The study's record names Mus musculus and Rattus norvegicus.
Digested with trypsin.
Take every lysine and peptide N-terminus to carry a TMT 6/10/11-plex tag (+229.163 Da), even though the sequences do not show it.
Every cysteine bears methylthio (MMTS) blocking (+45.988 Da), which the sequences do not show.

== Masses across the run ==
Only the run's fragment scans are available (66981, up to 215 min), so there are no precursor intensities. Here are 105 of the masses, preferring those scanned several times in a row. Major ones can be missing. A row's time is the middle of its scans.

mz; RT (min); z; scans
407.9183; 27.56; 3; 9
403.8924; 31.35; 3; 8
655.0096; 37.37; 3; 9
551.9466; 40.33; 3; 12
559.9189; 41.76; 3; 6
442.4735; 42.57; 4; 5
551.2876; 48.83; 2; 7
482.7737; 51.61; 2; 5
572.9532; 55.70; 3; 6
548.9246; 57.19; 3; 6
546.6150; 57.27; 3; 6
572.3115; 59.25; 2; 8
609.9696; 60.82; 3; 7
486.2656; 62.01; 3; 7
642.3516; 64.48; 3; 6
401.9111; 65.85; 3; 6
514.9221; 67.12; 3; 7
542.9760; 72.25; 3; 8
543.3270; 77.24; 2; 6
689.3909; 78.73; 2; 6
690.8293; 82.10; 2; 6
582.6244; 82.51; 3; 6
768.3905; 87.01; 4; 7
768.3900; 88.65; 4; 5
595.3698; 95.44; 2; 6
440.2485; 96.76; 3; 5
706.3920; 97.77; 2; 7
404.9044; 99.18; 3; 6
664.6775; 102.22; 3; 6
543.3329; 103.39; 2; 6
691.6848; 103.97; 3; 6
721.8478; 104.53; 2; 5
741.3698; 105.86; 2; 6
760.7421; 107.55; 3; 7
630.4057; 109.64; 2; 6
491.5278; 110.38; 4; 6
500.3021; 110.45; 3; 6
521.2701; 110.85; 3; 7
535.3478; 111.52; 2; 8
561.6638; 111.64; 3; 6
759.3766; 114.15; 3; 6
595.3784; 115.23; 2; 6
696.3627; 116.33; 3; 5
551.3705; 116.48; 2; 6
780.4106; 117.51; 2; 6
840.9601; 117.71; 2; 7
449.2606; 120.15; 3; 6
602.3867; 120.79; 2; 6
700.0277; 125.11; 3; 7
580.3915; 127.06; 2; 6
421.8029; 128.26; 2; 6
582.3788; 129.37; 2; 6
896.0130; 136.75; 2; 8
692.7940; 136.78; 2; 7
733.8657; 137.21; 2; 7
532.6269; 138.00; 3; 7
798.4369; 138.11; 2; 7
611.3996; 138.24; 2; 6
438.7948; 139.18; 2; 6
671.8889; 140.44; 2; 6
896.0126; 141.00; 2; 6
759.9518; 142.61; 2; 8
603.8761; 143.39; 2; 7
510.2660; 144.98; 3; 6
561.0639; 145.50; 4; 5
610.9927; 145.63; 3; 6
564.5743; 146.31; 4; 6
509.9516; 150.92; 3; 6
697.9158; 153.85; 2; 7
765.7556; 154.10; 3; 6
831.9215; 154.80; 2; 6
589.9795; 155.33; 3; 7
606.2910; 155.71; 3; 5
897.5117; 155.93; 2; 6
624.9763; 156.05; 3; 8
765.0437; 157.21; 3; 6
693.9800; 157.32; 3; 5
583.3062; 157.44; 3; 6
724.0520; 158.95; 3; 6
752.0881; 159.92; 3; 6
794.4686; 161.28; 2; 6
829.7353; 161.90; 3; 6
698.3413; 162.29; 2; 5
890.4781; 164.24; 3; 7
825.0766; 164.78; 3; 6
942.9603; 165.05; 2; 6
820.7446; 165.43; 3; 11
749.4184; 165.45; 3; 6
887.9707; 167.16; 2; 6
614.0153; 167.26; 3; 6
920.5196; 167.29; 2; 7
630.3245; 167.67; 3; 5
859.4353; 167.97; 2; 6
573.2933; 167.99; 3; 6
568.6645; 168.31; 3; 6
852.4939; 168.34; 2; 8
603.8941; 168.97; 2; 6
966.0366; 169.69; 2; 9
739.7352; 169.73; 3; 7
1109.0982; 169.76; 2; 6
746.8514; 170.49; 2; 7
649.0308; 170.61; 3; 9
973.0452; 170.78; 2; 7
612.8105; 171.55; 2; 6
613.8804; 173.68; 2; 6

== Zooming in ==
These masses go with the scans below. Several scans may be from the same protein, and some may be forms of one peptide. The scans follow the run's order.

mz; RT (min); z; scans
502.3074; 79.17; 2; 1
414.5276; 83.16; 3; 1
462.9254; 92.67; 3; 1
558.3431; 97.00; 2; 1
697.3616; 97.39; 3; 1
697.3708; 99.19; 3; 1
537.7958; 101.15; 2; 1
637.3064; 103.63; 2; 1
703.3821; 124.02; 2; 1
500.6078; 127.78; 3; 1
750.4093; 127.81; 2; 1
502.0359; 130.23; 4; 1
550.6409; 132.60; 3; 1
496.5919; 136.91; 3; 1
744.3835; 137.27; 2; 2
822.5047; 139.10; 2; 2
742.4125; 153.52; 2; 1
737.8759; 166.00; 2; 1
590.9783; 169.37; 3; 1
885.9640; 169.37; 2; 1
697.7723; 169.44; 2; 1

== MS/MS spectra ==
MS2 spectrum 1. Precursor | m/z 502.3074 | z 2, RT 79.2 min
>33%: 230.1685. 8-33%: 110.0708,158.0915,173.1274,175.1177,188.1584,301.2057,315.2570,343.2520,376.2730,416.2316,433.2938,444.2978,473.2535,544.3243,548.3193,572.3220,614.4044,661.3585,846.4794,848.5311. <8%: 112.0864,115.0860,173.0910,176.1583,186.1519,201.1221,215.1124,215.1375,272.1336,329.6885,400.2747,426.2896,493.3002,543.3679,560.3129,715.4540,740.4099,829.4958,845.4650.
Fragment annotation: 175.1177 is y1 +R; 560.3129 is y6; 661.3585 is y7 +T; 343.2520 is b1 +L; 444.2978 is b2 +T; 543.3679 is b3 +V; 614.4044 is b4 +A; 715.4540 is b5 +T; 829.4958 is b7 +GG; 158.0915 is y1-NH3; 215.1124 is y2-NH3; 272.1336 is y3-NH3; 426.2896 is b2-H2O; 315.2570 is a1; 493.3002 is precursor-H2O++; 112.0864 is Imm-R-NH3; 230.1685 is intact tag
ID: LTVATGGR (confidence 98%)
Source protein: LIM domain-containing protein ajuba (Ajuba, Q5U2Z2, Rattus norvegicus)

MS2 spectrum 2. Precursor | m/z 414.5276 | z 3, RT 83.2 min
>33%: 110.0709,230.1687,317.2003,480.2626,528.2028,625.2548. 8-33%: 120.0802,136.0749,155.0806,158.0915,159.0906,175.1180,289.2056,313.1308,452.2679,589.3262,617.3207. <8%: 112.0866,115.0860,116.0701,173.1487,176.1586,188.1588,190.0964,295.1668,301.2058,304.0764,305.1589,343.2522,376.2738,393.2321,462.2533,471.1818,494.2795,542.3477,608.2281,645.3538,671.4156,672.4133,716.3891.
Fragment annotation: 175.1180 is y1 +R; 471.1818 is y3 +CF; 528.2028 is y4 +G; 625.2548 is y5 +P; 313.1308 is y5++; 317.2003 is b1 +S; 480.2626 is b2 +Y; 617.3207 is b3 +H; 158.0915 is y1-NH3; 305.1589 is y2-NH3; 608.2281 is y5-NH3; 462.2533 is b2-H2O; 289.2056 is a1; 452.2679 is a2; 589.3262 is a3; 155.0806 is internal-PG; 304.0764 is internal-PGC; 110.0709 is Imm-H; 112.0866 is Imm-R-NH3; 120.0802 is Imm-F; 136.0749 is Imm-Y; 230.1687 is intact tag
ID: SYHPGCFR (confidence 99%)
Source protein: LIM domain-containing protein ajuba (Ajuba, Q5U2Z2, Rattus norvegicus) (or a close relative)

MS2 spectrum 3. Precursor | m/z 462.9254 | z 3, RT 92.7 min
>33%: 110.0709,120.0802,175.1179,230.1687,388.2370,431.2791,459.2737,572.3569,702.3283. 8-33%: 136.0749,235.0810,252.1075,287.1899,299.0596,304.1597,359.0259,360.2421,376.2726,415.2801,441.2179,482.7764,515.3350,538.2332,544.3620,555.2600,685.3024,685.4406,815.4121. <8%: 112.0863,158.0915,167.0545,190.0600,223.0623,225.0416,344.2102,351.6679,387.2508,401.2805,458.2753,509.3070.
Fragment annotation: 175.1179 is y1 +R; 304.1597 is y2 +E; 441.2179 is y3 +H; 555.2600 is y4 +N; 702.3283 is y5 +F; 351.6679 is y5++; 815.4121 is y6 +I; 287.1899 is b1 +G; 388.2370 is b2 +T; 459.2737 is b3 +A; 572.3569 is b4 +L; 685.4406 is b5 +I; 158.0915 is y1-NH3; 538.2332 is y4-NH3; 685.3024 is y5-NH3; 360.2421 is a2; 431.2791 is a3; 544.3620 is a4; 252.1075 is internal-NH; 110.0709 is Imm-H; 112.0863 is Imm-R-NH3; 120.0802 is Imm-F; 230.1687 is intact tag
ID: GTALIFNHER (confidence 99%)
Source protein: Caspase-6 (Casp6, O35397, Rattus norvegicus)

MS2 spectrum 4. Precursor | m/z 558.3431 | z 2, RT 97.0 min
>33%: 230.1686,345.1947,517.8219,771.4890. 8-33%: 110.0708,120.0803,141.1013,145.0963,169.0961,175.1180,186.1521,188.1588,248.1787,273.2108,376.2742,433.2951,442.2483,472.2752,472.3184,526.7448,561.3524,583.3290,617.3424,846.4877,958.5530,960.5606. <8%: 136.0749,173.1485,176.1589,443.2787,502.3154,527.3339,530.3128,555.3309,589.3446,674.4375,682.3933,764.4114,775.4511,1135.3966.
Fragment annotation: 376.2742 is y1 +K; 433.2951 is y2 +G; 674.4375 is y5 +GAI; 771.4890 is y6 +P; 345.1947 is b1 +D; 442.2483 is b2 +P; 230.1686 is intact tag
ID: DPGAIGK (confidence 90%)
Source protein: Caspase-6 (Casp6, O35397, Rattus norvegicus)

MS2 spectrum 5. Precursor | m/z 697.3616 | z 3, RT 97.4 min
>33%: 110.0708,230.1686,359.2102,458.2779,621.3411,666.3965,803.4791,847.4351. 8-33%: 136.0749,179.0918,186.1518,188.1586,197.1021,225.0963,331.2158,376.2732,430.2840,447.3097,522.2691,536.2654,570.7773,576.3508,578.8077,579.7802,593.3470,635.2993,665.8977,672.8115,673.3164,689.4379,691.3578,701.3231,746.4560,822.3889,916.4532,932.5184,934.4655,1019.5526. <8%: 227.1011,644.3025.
Fragment annotation: 376.2732 is y1 +K; 447.3097 is y2 +A; 576.3508 is y3 +E; 689.4379 is y4 +L; 746.4560 is y5 +G; 803.4791 is y6 +G; 932.5184 is y7 +E; 1019.5526 is y8 +S; 578.8077 is y9++ +H; 359.2102 is b1 +E; 458.2779 is b2 +V; 621.3411 is b3 +Y; 847.4351 is b5 +PE; 934.4655 is b6 +S; 536.2654 is b7++ +H; 579.7802 is b8++ +S; 644.3025 is b9++ +E; 672.8115 is b10++ +G; 701.3231 is b11++ +G; 822.3889 is b13++ +LE; 916.4532 is b6-H2O; 570.7773 is b8-H2O++; 635.2993 is b9-H2O++; 331.2158 is a1; 430.2840 is a2; 593.3470 is a3; 691.3578 is precursor-H2O+++; 197.1021 is internal-SH-CO; 225.0963 is internal-SH; 227.1011 is internal-PE; 110.0708 is Imm-H; 136.0749 is Imm-Y; 230.1686 is intact tag; 673.3164 is b10++ isotope
ID: EVYPESHSEGGLEAK (confidence 99%)
Source protein: Armadillo repeat-containing X-linked protein 1 (Armcx1, Q5U310, Rattus norvegicus)

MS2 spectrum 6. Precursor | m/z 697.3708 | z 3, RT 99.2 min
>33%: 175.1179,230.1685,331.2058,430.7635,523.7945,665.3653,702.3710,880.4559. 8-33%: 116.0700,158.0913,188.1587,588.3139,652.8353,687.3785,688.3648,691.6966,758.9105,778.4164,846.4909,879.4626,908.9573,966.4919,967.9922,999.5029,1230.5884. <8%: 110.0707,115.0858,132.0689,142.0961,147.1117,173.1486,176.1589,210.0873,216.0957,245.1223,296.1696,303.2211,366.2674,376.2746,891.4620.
Fragment annotation: 175.1179 is y1 +R; 331.2058 is y3 +GV; 687.3785 is y6 +IQD; 1230.5884 is y11; 430.7635 is b4++; 523.7945 is b6++ +AD; 588.3139 is b7++ +E; 652.8353 is b8++ +E; 702.3710 is b9++ +V; 758.9105 is b10++ +I; 880.4559 is b12++ +QD; 908.9573 is b13++ +G; 158.0913 is y1-NH3; 303.2211 is a1; 691.6966 is precursor-NH3+++; 230.1685 is intact tag
ID: TKGDADEEVIQDGVR (confidence 99%)
Source protein: Iron-sulfur cluster assembly 1 homolog, mitochondrial (Isca1, Q80W96, Rattus norvegicus)

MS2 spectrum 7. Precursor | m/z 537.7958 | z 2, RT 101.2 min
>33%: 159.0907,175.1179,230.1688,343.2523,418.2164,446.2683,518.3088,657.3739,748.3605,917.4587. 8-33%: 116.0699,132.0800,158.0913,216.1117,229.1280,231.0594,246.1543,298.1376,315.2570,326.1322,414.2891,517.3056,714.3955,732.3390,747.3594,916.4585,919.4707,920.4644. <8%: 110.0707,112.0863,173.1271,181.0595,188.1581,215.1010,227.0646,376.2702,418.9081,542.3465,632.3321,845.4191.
Fragment annotation: 175.1179 is y1 +R; 418.2164 is y3 +GW; 732.3390 is y6 +AQD; 343.2523 is b1 +L; 414.2891 is b2 +A; 542.3465 is b3 +Q; 657.3739 is b4 +D; 714.3955 is b5 +G; 158.0913 is y1-NH3; 315.2570 is a1; 112.0863 is Imm-R-NH3; 159.0907 is Imm-W; 230.1688 is intact tag
ID: LAQDGWR (confidence 99%)
Source protein: Alpha-N-acetylgalactosaminidase (Naga, Q66H12, Rattus norvegicus)

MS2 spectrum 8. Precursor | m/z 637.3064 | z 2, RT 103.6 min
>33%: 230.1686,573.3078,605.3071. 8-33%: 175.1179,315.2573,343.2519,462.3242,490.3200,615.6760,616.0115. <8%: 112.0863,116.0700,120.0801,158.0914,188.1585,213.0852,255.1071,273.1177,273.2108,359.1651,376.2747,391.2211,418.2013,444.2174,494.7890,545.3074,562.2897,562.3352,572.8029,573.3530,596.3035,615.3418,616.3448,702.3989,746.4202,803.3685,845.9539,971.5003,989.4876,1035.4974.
Fragment annotation: 175.1179 is y1 +R; 343.2519 is b1 +L; 490.3200 is b2 +F; 158.0914 is y1-NH3; 273.1177 is y2-NH3; 444.2174 is y4-CH4SO; 702.3989 is b4-CH4SO; 1035.4974 is b7-CH4SO; 315.2573 is a1; 462.3242 is a2; 605.3071 is precursor-CH4SO++; 112.0863 is Imm-R-NH3; 120.0801 is Imm-F; 230.1686 is intact tag
ID: LFM[+15.9949]EM[+15.9949]ADR (confidence 90%)
Source protein: Alpha-N-acetylgalactosaminidase (Naga, Q66H12, Rattus norvegicus)

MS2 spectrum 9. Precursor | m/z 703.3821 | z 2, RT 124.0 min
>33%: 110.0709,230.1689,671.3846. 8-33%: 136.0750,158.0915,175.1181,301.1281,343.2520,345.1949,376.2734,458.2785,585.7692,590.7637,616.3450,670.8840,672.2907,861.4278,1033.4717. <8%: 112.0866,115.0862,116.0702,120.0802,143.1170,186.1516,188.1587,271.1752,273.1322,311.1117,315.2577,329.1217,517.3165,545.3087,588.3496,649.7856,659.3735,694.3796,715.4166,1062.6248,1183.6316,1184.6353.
Fragment annotation: 175.1181 is y1 +R; 343.2520 is b1 +L; 458.2785 is b2 +D; 545.3087 is b3 +S; 616.3450 is b4 +A; 715.4166 is b5 +V; 158.0915 is y1-NH3; 271.1752 is y2-NH3; 315.2577 is a1; 517.3165 is a3; 588.3496 is a4; 671.3846 is precursor-CH4SO++; 694.3796 is precursor-H2O++; 112.0866 is Imm-R-NH3; 230.1689 is intact tag
ID: LDSAVQM[+15.9949]AGLR (confidence 99%)
Source protein: Armadillo repeat-containing X-linked protein 1 (Armcx1, Q5U310, Rattus norvegicus)

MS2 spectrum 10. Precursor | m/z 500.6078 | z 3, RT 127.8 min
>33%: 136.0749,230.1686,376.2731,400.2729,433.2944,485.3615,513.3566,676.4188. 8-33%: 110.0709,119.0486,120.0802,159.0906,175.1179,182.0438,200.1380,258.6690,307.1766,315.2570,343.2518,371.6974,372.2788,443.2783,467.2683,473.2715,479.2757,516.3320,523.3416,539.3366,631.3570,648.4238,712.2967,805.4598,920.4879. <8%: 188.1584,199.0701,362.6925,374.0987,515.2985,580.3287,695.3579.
Fragment annotation: 376.2731 is y1 +K; 433.2944 is y2 +G; 580.3287 is y3 +M[+15.9949]; 695.3579 is y4 +D; 343.2518 is b1 +L; 400.2729 is b2 +G; 513.3566 is b3 +I; 676.4188 is b4 +Y; 805.4598 is b5 +E; 920.4879 is b6 +D; 516.3320 is y3-CH4SO; 631.3570 is y4-CH4SO; 315.2570 is a1; 372.2788 is a2; 485.3615 is a3; 648.4238 is a4; 479.2757 is precursor-CH4SO+++; 136.0749 is Imm-Y; 230.1686 is intact tag
ID: LGIYEDM[+15.9949]GK (confidence 99%)
Source protein: Alpha-N-acetylgalactosaminidase (Naga, Q66H12, Rattus norvegicus)

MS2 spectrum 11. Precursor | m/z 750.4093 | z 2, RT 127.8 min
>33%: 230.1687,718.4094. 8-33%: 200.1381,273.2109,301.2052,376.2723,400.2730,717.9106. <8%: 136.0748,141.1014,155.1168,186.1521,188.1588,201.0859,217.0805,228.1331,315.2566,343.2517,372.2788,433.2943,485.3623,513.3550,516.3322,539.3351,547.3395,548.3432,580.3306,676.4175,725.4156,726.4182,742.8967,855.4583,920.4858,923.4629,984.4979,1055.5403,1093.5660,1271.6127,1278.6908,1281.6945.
Same neutral mass as scan 10, at another charge and at about the same time. Shared peaks include that scan's b1, b2, b3, b4, b6, y1, y2 and y3.
Fragment annotation: 376.2723 is y1 +K; 433.2943 is y2 +G; 580.3306 is y3 +M[+15.9949]; 343.2517 is b1 +L; 400.2730 is b2 +G; 513.3550 is b3 +I; 676.4175 is b4 +Y; 920.4858 is b6 +ED; 516.3322 is y3-CH4SO; 923.4629 is y6-CH4SO; 1093.5660 is y8-CH4SO; 315.2566 is a1; 372.2788 is a2; 485.3623 is a3; 718.4094 is precursor-CH4SO++; 136.0748 is Imm-Y; 230.1687 is intact tag
ID: LGIYEDM[+15.9949]GK (confidence 99%)
Source protein: Alpha-N-acetylgalactosaminidase (Naga, Q66H12, Rattus norvegicus)

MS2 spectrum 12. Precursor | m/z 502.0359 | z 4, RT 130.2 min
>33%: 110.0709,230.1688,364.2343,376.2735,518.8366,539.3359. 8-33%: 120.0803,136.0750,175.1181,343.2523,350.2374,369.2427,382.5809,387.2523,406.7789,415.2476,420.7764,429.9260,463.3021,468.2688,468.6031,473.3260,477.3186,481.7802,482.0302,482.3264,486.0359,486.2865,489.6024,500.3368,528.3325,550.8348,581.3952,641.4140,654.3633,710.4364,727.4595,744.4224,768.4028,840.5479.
Fragment annotation: 376.2735 is y1 +K; 539.3359 is y2 +Y; 654.3633 is y3 +D; 768.4028 is y4 +N; 727.4595 is b4; 364.2343 is b4++; 840.5479 is b5 +L; 420.7764 is b5++; 477.3186 is b6++ +L; 550.8348 is b7++ +M[+15.9949]; 489.6024 is b10+++ +HND; 482.3264 is b2-NH3; 581.3952 is b3-NH3; 710.4364 is b4-NH3; 486.0359 is precursor-CH4SO++++; 110.0709 is Imm-H; 136.0750 is Imm-Y; 230.1688 is intact tag
ID: RLVELLM[+15.9949]HNDYK (confidence 99%)
Source protein: Importin subunit alpha-5 (Kpna1, P83953, Rattus norvegicus) (or a close relative)

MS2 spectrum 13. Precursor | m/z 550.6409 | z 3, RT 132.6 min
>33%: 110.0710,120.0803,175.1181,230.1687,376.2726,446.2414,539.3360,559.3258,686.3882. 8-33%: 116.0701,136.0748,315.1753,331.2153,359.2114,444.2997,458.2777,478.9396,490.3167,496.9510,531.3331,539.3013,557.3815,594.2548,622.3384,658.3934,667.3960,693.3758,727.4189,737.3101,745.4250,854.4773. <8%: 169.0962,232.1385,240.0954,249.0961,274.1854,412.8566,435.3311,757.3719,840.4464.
Fragment annotation: 376.2726 is y1 +K; 539.3360 is y2 +Y; 667.3960 is y3 +Q; 359.2114 is b1 +E; 458.2777 is b2 +V; 686.3882 is b4 +LD; 854.4773 is b6 +PA; 331.2153 is a1; 658.3934 is a4; 136.0748 is Imm-Y; 230.1687 is intact tag
ID: EVLDPAEQYK (confidence 99%)
Source protein: Caspase-6 (Casp6, O35397, Rattus norvegicus)

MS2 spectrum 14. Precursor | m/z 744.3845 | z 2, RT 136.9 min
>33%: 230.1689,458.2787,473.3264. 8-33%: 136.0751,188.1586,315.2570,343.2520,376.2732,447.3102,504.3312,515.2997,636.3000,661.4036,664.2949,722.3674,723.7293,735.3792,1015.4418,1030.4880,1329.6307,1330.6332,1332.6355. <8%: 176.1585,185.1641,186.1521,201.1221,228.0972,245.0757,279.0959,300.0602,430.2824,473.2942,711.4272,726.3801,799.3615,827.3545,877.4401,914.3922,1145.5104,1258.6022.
Fragment annotation: 376.2732 is y1 +K; 473.3264 is y2 +P; 661.4036 is y4 +ST; 1030.4880 is y7 +GCY; 1145.5104 is y8 +D; 343.2520 is b1 +L; 458.2787 is b2 +D; 515.2997 is b3 +G; 664.2949 is b4 +C; 827.3545 is b5 +Y; 914.3922 is b6 +S; 1015.4418 is b7 +T; 315.2570 is a1; 430.2824 is a2; 636.3000 is a4; 799.3615 is a5; 735.3792 is precursor-H2O++; 136.0751 is Imm-Y; 230.1689 is intact tag
ID: LDGCYSTPK (confidence 99%)
Source protein: Alpha-N-acetylgalactosaminidase (Naga, Q66H12, Rattus norvegicus)

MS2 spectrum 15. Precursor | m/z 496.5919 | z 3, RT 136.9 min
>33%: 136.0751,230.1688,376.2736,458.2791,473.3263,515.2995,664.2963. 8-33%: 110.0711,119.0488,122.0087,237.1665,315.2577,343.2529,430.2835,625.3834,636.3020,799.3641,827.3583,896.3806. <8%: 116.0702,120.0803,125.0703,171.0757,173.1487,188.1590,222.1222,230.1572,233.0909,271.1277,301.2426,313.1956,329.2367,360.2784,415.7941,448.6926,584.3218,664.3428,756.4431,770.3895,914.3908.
Same neutral mass as scan 14, at another charge and at about the same time. Recurring here: that scan's b1, b2, b3, b4, b5, b6, y1 and y2.
Fragment annotation: 376.2736 is y1 +K; 473.3263 is y2 +P; 237.1665 is y2++; 343.2529 is b1 +L; 458.2791 is b2 +D; 515.2995 is b3 +G; 664.2963 is b4 +C; 827.3583 is b5 +Y; 914.3908 is b6 +S; 896.3806 is b6-H2O; 315.2577 is a1; 430.2835 is a2; 636.3020 is a4; 799.3641 is a5; 136.0751 is Imm-Y; 230.1688 is intact tag
ID: LDGCYSTPK (confidence 99%)
Source protein: Alpha-N-acetylgalactosaminidase (Naga, Q66H12, Rattus norvegicus)

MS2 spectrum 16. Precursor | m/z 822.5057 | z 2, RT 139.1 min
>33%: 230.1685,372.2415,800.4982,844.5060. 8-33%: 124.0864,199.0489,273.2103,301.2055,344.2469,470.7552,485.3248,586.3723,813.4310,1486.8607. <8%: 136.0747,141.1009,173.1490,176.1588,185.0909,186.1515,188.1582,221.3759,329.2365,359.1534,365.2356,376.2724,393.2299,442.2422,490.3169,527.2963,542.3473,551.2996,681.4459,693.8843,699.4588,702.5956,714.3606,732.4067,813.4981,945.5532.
Fragment annotation: 376.2724 is y1 +K; 490.3169 is y2 +N; 844.5060 is y6; 945.5532 is y7 +T; 301.2055 is b1 +A; 372.2415 is b2 +A; 485.3248 is b3 +L; 586.3723 is b4 +T; 699.4588 is b5 +L; 800.4982 is b6 +T; 681.4459 is b5-H2O; 273.2103 is a1; 344.2469 is a2; 813.4981 is precursor-H2O++; 185.0909 is internal-PS; 230.1685 is intact tag
ID: AALTLTPSAVNK (confidence 99%)
Source protein: Iron-sulfur cluster assembly 1 homolog, mitochondrial (Isca1, Q80W96, Rattus norvegicus)

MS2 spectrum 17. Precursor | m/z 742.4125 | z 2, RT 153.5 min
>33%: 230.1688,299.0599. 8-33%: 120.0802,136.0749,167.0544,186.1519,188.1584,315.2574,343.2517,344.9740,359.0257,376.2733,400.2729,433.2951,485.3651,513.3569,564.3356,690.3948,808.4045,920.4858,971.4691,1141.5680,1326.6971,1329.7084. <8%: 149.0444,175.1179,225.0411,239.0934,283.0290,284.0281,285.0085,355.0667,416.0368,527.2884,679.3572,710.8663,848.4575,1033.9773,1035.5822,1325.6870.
Against scan 10, this peptide measures about 15.99 Da lighter. Recurring here: scan 10's b1, b2, b3, b6, y1 and y2. Moved by the same mass: that scan's y3 to 564.3356, y4 to 679.3572.
Fragment annotation: 376.2733 is y1 +K; 433.2951 is y2 +G; 564.3356 is y3 +M; 679.3572 is y4 +D; 808.4045 is y5 +E; 971.4691 is y6 +Y; 1141.5680 is y8 +GI; 343.2517 is b1 +L; 400.2729 is b2 +G; 513.3569 is b3 +I; 920.4858 is b6 +YED; 315.2574 is a1; 485.3651 is a3; 136.0749 is Imm-Y; 230.1688 is intact tag
ID: LGIYEDMGK (confidence 99%)
Source protein: Alpha-N-acetylgalactosaminidase (Naga, Q66H12, Rattus norvegicus)

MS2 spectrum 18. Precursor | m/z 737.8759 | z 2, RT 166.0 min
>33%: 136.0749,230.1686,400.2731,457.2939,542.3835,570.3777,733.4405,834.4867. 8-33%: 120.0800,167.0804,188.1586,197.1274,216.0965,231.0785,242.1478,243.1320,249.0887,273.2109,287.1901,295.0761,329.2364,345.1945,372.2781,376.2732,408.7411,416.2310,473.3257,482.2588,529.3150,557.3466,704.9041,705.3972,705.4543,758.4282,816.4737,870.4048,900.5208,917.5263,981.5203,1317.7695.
Fragment annotation: 287.1901 is b1 +G; 400.2731 is b2 +L; 457.2939 is b3 +G; 570.3777 is b4 +I; 733.4405 is b5 +Y; 834.4867 is b6 +T; 981.5203 is b7 +M[+15.9949]; 242.1478 is y2-H2O; 243.1320 is y2-NH3; 816.4737 is b6-H2O; 917.5263 is b7-CH4SO; 372.2781 is a2; 542.3835 is a4; 216.0965 is internal-SQ; 231.0785 is internal-TM[+15.9949]-H2O; 249.0887 is internal-TM[+15.9949]; 295.0761 is internal-M[+15.9949]M[+15.9949]; 136.0749 is Imm-Y; 230.1686 is intact tag
ID: GLGIYTM[+15.9949]M[+15.9949]SQL (confidence 99%)
Source protein: Alpha-N-acetylgalactosaminidase (Naga, Q66H12, Rattus norvegicus)

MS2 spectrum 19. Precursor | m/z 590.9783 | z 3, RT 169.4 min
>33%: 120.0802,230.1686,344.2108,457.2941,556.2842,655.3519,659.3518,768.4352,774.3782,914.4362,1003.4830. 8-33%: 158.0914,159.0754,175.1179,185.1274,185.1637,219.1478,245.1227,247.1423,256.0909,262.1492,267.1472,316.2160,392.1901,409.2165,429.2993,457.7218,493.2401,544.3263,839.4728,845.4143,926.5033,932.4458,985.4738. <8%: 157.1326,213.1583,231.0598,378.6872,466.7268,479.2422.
Fragment annotation: 175.1179 is y1 +R; 262.1492 is y2 +S; 409.2165 is y3 +F; 556.2842 is y4 +F; 655.3519 is y5 +V; 768.4352 is y6 +L; 839.4728 is y7 +A; 926.5033 is y8 +S; 344.2108 is b1 +N; 457.2941 is b2 +L; 544.3263 is b3 +S; 659.3518 is b4 +D; 774.3782 is b5 +D; 845.4143 is b6 +A; 932.4458 is b7 +S; 1003.4830 is b8 +A; 158.0914 is y1-NH3; 245.1227 is y2-NH3; 392.1901 is y3-NH3; 914.4362 is b7-H2O; 985.4738 is b8-H2O; 316.2160 is a1; 429.2993 is a2; 157.1326 is internal-AL-CO; 159.0754 is internal-AS; 185.1274 is internal-AL; 185.1637 is internal-LV-CO; 213.1583 is internal-LV; 219.1478 is internal-VF-CO; 231.0598 is internal-DD; 247.1423 is internal-VF; 120.0802 is Imm-F; 230.1686 is intact tag
ID: NLSDDASALVFFSR (confidence 99%)
Source protein: Alpha-N-acetylgalactosaminidase (Naga, Q66H12, Rattus norvegicus)

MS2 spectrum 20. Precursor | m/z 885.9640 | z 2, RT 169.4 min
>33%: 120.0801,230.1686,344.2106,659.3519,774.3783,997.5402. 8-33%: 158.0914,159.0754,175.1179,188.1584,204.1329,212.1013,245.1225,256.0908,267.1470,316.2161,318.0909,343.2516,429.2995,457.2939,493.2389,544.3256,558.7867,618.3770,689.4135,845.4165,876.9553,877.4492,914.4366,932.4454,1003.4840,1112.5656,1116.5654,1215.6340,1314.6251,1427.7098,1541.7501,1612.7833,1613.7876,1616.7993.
Same neutral mass as scan 19, at another charge and at about the same time. Shared peaks include scan 19's b2, b3, b4, b5, b6, b7, b8 and y1.
Fragment annotation: 175.1179 is y1 +R; 997.5402 is y9; 1112.5656 is y10 +D; 1314.6251 is y12 +SD; 1427.7098 is y13 +L; 344.2106 is b1 +N; 457.2939 is b2 +L; 544.3256 is b3 +S; 659.3519 is b4 +D; 774.3783 is b5 +D; 845.4165 is b6 +A; 932.4454 is b7 +S; 1003.4840 is b8 +A; 1116.5654 is b9 +L; 1215.6340 is b10 +V; 158.0914 is y1-NH3; 245.1225 is y2-NH3; 914.4366 is b7-H2O; 316.2161 is a1; 429.2995 is a2; 876.9553 is precursor-H2O++; 877.4492 is precursor-NH3++; 159.0754 is internal-AS; 318.0909 is internal-SDD; 120.0801 is Imm-F; 230.1686 is intact tag
ID: NLSDDASALVFFSR (confidence 99%)
Source protein: Alpha-N-acetylgalactosaminidase (Naga, Q66H12, Rattus norvegicus)

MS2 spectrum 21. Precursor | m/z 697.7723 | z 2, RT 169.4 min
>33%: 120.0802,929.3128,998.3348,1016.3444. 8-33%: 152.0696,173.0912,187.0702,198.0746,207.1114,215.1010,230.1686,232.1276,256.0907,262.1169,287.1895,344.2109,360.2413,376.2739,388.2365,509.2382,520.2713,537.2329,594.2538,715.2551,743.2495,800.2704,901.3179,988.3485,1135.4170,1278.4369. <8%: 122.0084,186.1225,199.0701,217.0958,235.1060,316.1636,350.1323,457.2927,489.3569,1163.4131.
Fragment annotation: 232.1276 is y2 +NV; 287.1895 is b1 +G; 388.2365 is b2 +T; 537.2329 is b3 +C; 594.2538 is b4 +G; 743.2495 is b5 +C; 800.2704 is b6 +G; 929.3128 is b7 +E; 1016.3444 is b8 +S; 1163.4131 is b9 +F; 215.1010 is y2-NH3; 998.3348 is b8-H2O; 360.2413 is a2; 509.2382 is a3; 715.2551 is a5; 901.3179 is a7; 988.3485 is a8; 1135.4170 is a9; 187.0702 is internal-GE; 207.1114 is internal-SF-CO; 217.0958 is internal-SF-H2O; 235.1060 is internal-SF; 262.1169 is internal-FN; 120.0802 is Imm-F; 230.1686 is intact tag
ID: GTCGCGESFNV (confidence 99%)
Source protein: Iron-sulfur cluster assembly 1 homolog, mitochondrial (Isca1, Q80W96, Rattus norvegicus)

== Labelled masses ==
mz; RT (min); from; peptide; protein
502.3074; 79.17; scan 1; LTVATGGR; Ajuba
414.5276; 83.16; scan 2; SYHPGCFR; Ajuba (or a close relative)
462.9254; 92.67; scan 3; GTALIFNHER; Casp6
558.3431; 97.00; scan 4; DPGAIGK; Casp6
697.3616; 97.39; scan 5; EVYPESHSEGGLEAK; Armcx1
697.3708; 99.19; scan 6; TKGDADEEVIQDGVR; Isca1
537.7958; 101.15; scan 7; LAQDGWR; Naga
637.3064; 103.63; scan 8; LFM[+15.9949]EM[+15.9949]ADR; Naga
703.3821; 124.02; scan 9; LDSAVQM[+15.9949]AGLR; Armcx1
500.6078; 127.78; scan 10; LGIYEDM[+15.9949]GK; Naga
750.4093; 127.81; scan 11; LGIYEDM[+15.9949]GK; Naga
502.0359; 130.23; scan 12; RLVELLM[+15.9949]HNDYK; Kpna1 (or a close relative)
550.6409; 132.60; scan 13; EVLDPAEQYK; Casp6
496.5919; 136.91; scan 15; LDGCYSTPK; Naga
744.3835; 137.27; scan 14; LDGCYSTPK; Naga
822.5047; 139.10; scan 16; AALTLTPSAVNK; Isca1
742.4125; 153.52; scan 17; LGIYEDMGK; Naga
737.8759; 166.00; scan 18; GLGIYTM[+15.9949]M[+15.9949]SQL; Naga
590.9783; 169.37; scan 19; NLSDDASALVFFSR; Naga
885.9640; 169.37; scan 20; NLSDDASALVFFSR; Naga
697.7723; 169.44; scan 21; GTCGCGESFNV; Isca1

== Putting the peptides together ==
- Scans 1 and 2: 2 peptides of LIM domain-containing protein ajuba (Ajuba, Q5U2Z2, Rattus norvegicus). These scans cover residues 296-303 and 431-438 of its 548 residues. 1 of the peptides could also come from a close relative.
- Scans 3, 4 and 13: 3 peptides of Caspase-6 (Casp6, O35397, Rattus norvegicus). These scans cover residues 12-21, 28-37 and 249-255 of its 277 residues.
- Scans 5 and 9: 2 peptides of Armadillo repeat-containing X-linked protein 1 (Armcx1, Q5U310, Rattus norvegicus). These scans cover residues 101-115 and 308-318 of its 461 residues.
- Scans 6, 16 and 21: 3 peptides of Iron-sulfur cluster assembly 1 homolog, mitochondrial (Isca1, Q80W96, Rattus norvegicus). These scans cover residues 23-34, 69-83 and 119-129 of its 129 residues.
- Scans 7, 8, 10, 11, 14, 15, 17, 18, 19 and 20: 6 peptides of Alpha-N-acetylgalactosaminidase (Naga, Q66H12, Rattus norvegicus). These scans cover residues 54-68, 116-124, 155-163, 330-343 and 405-415 of its 415 residues.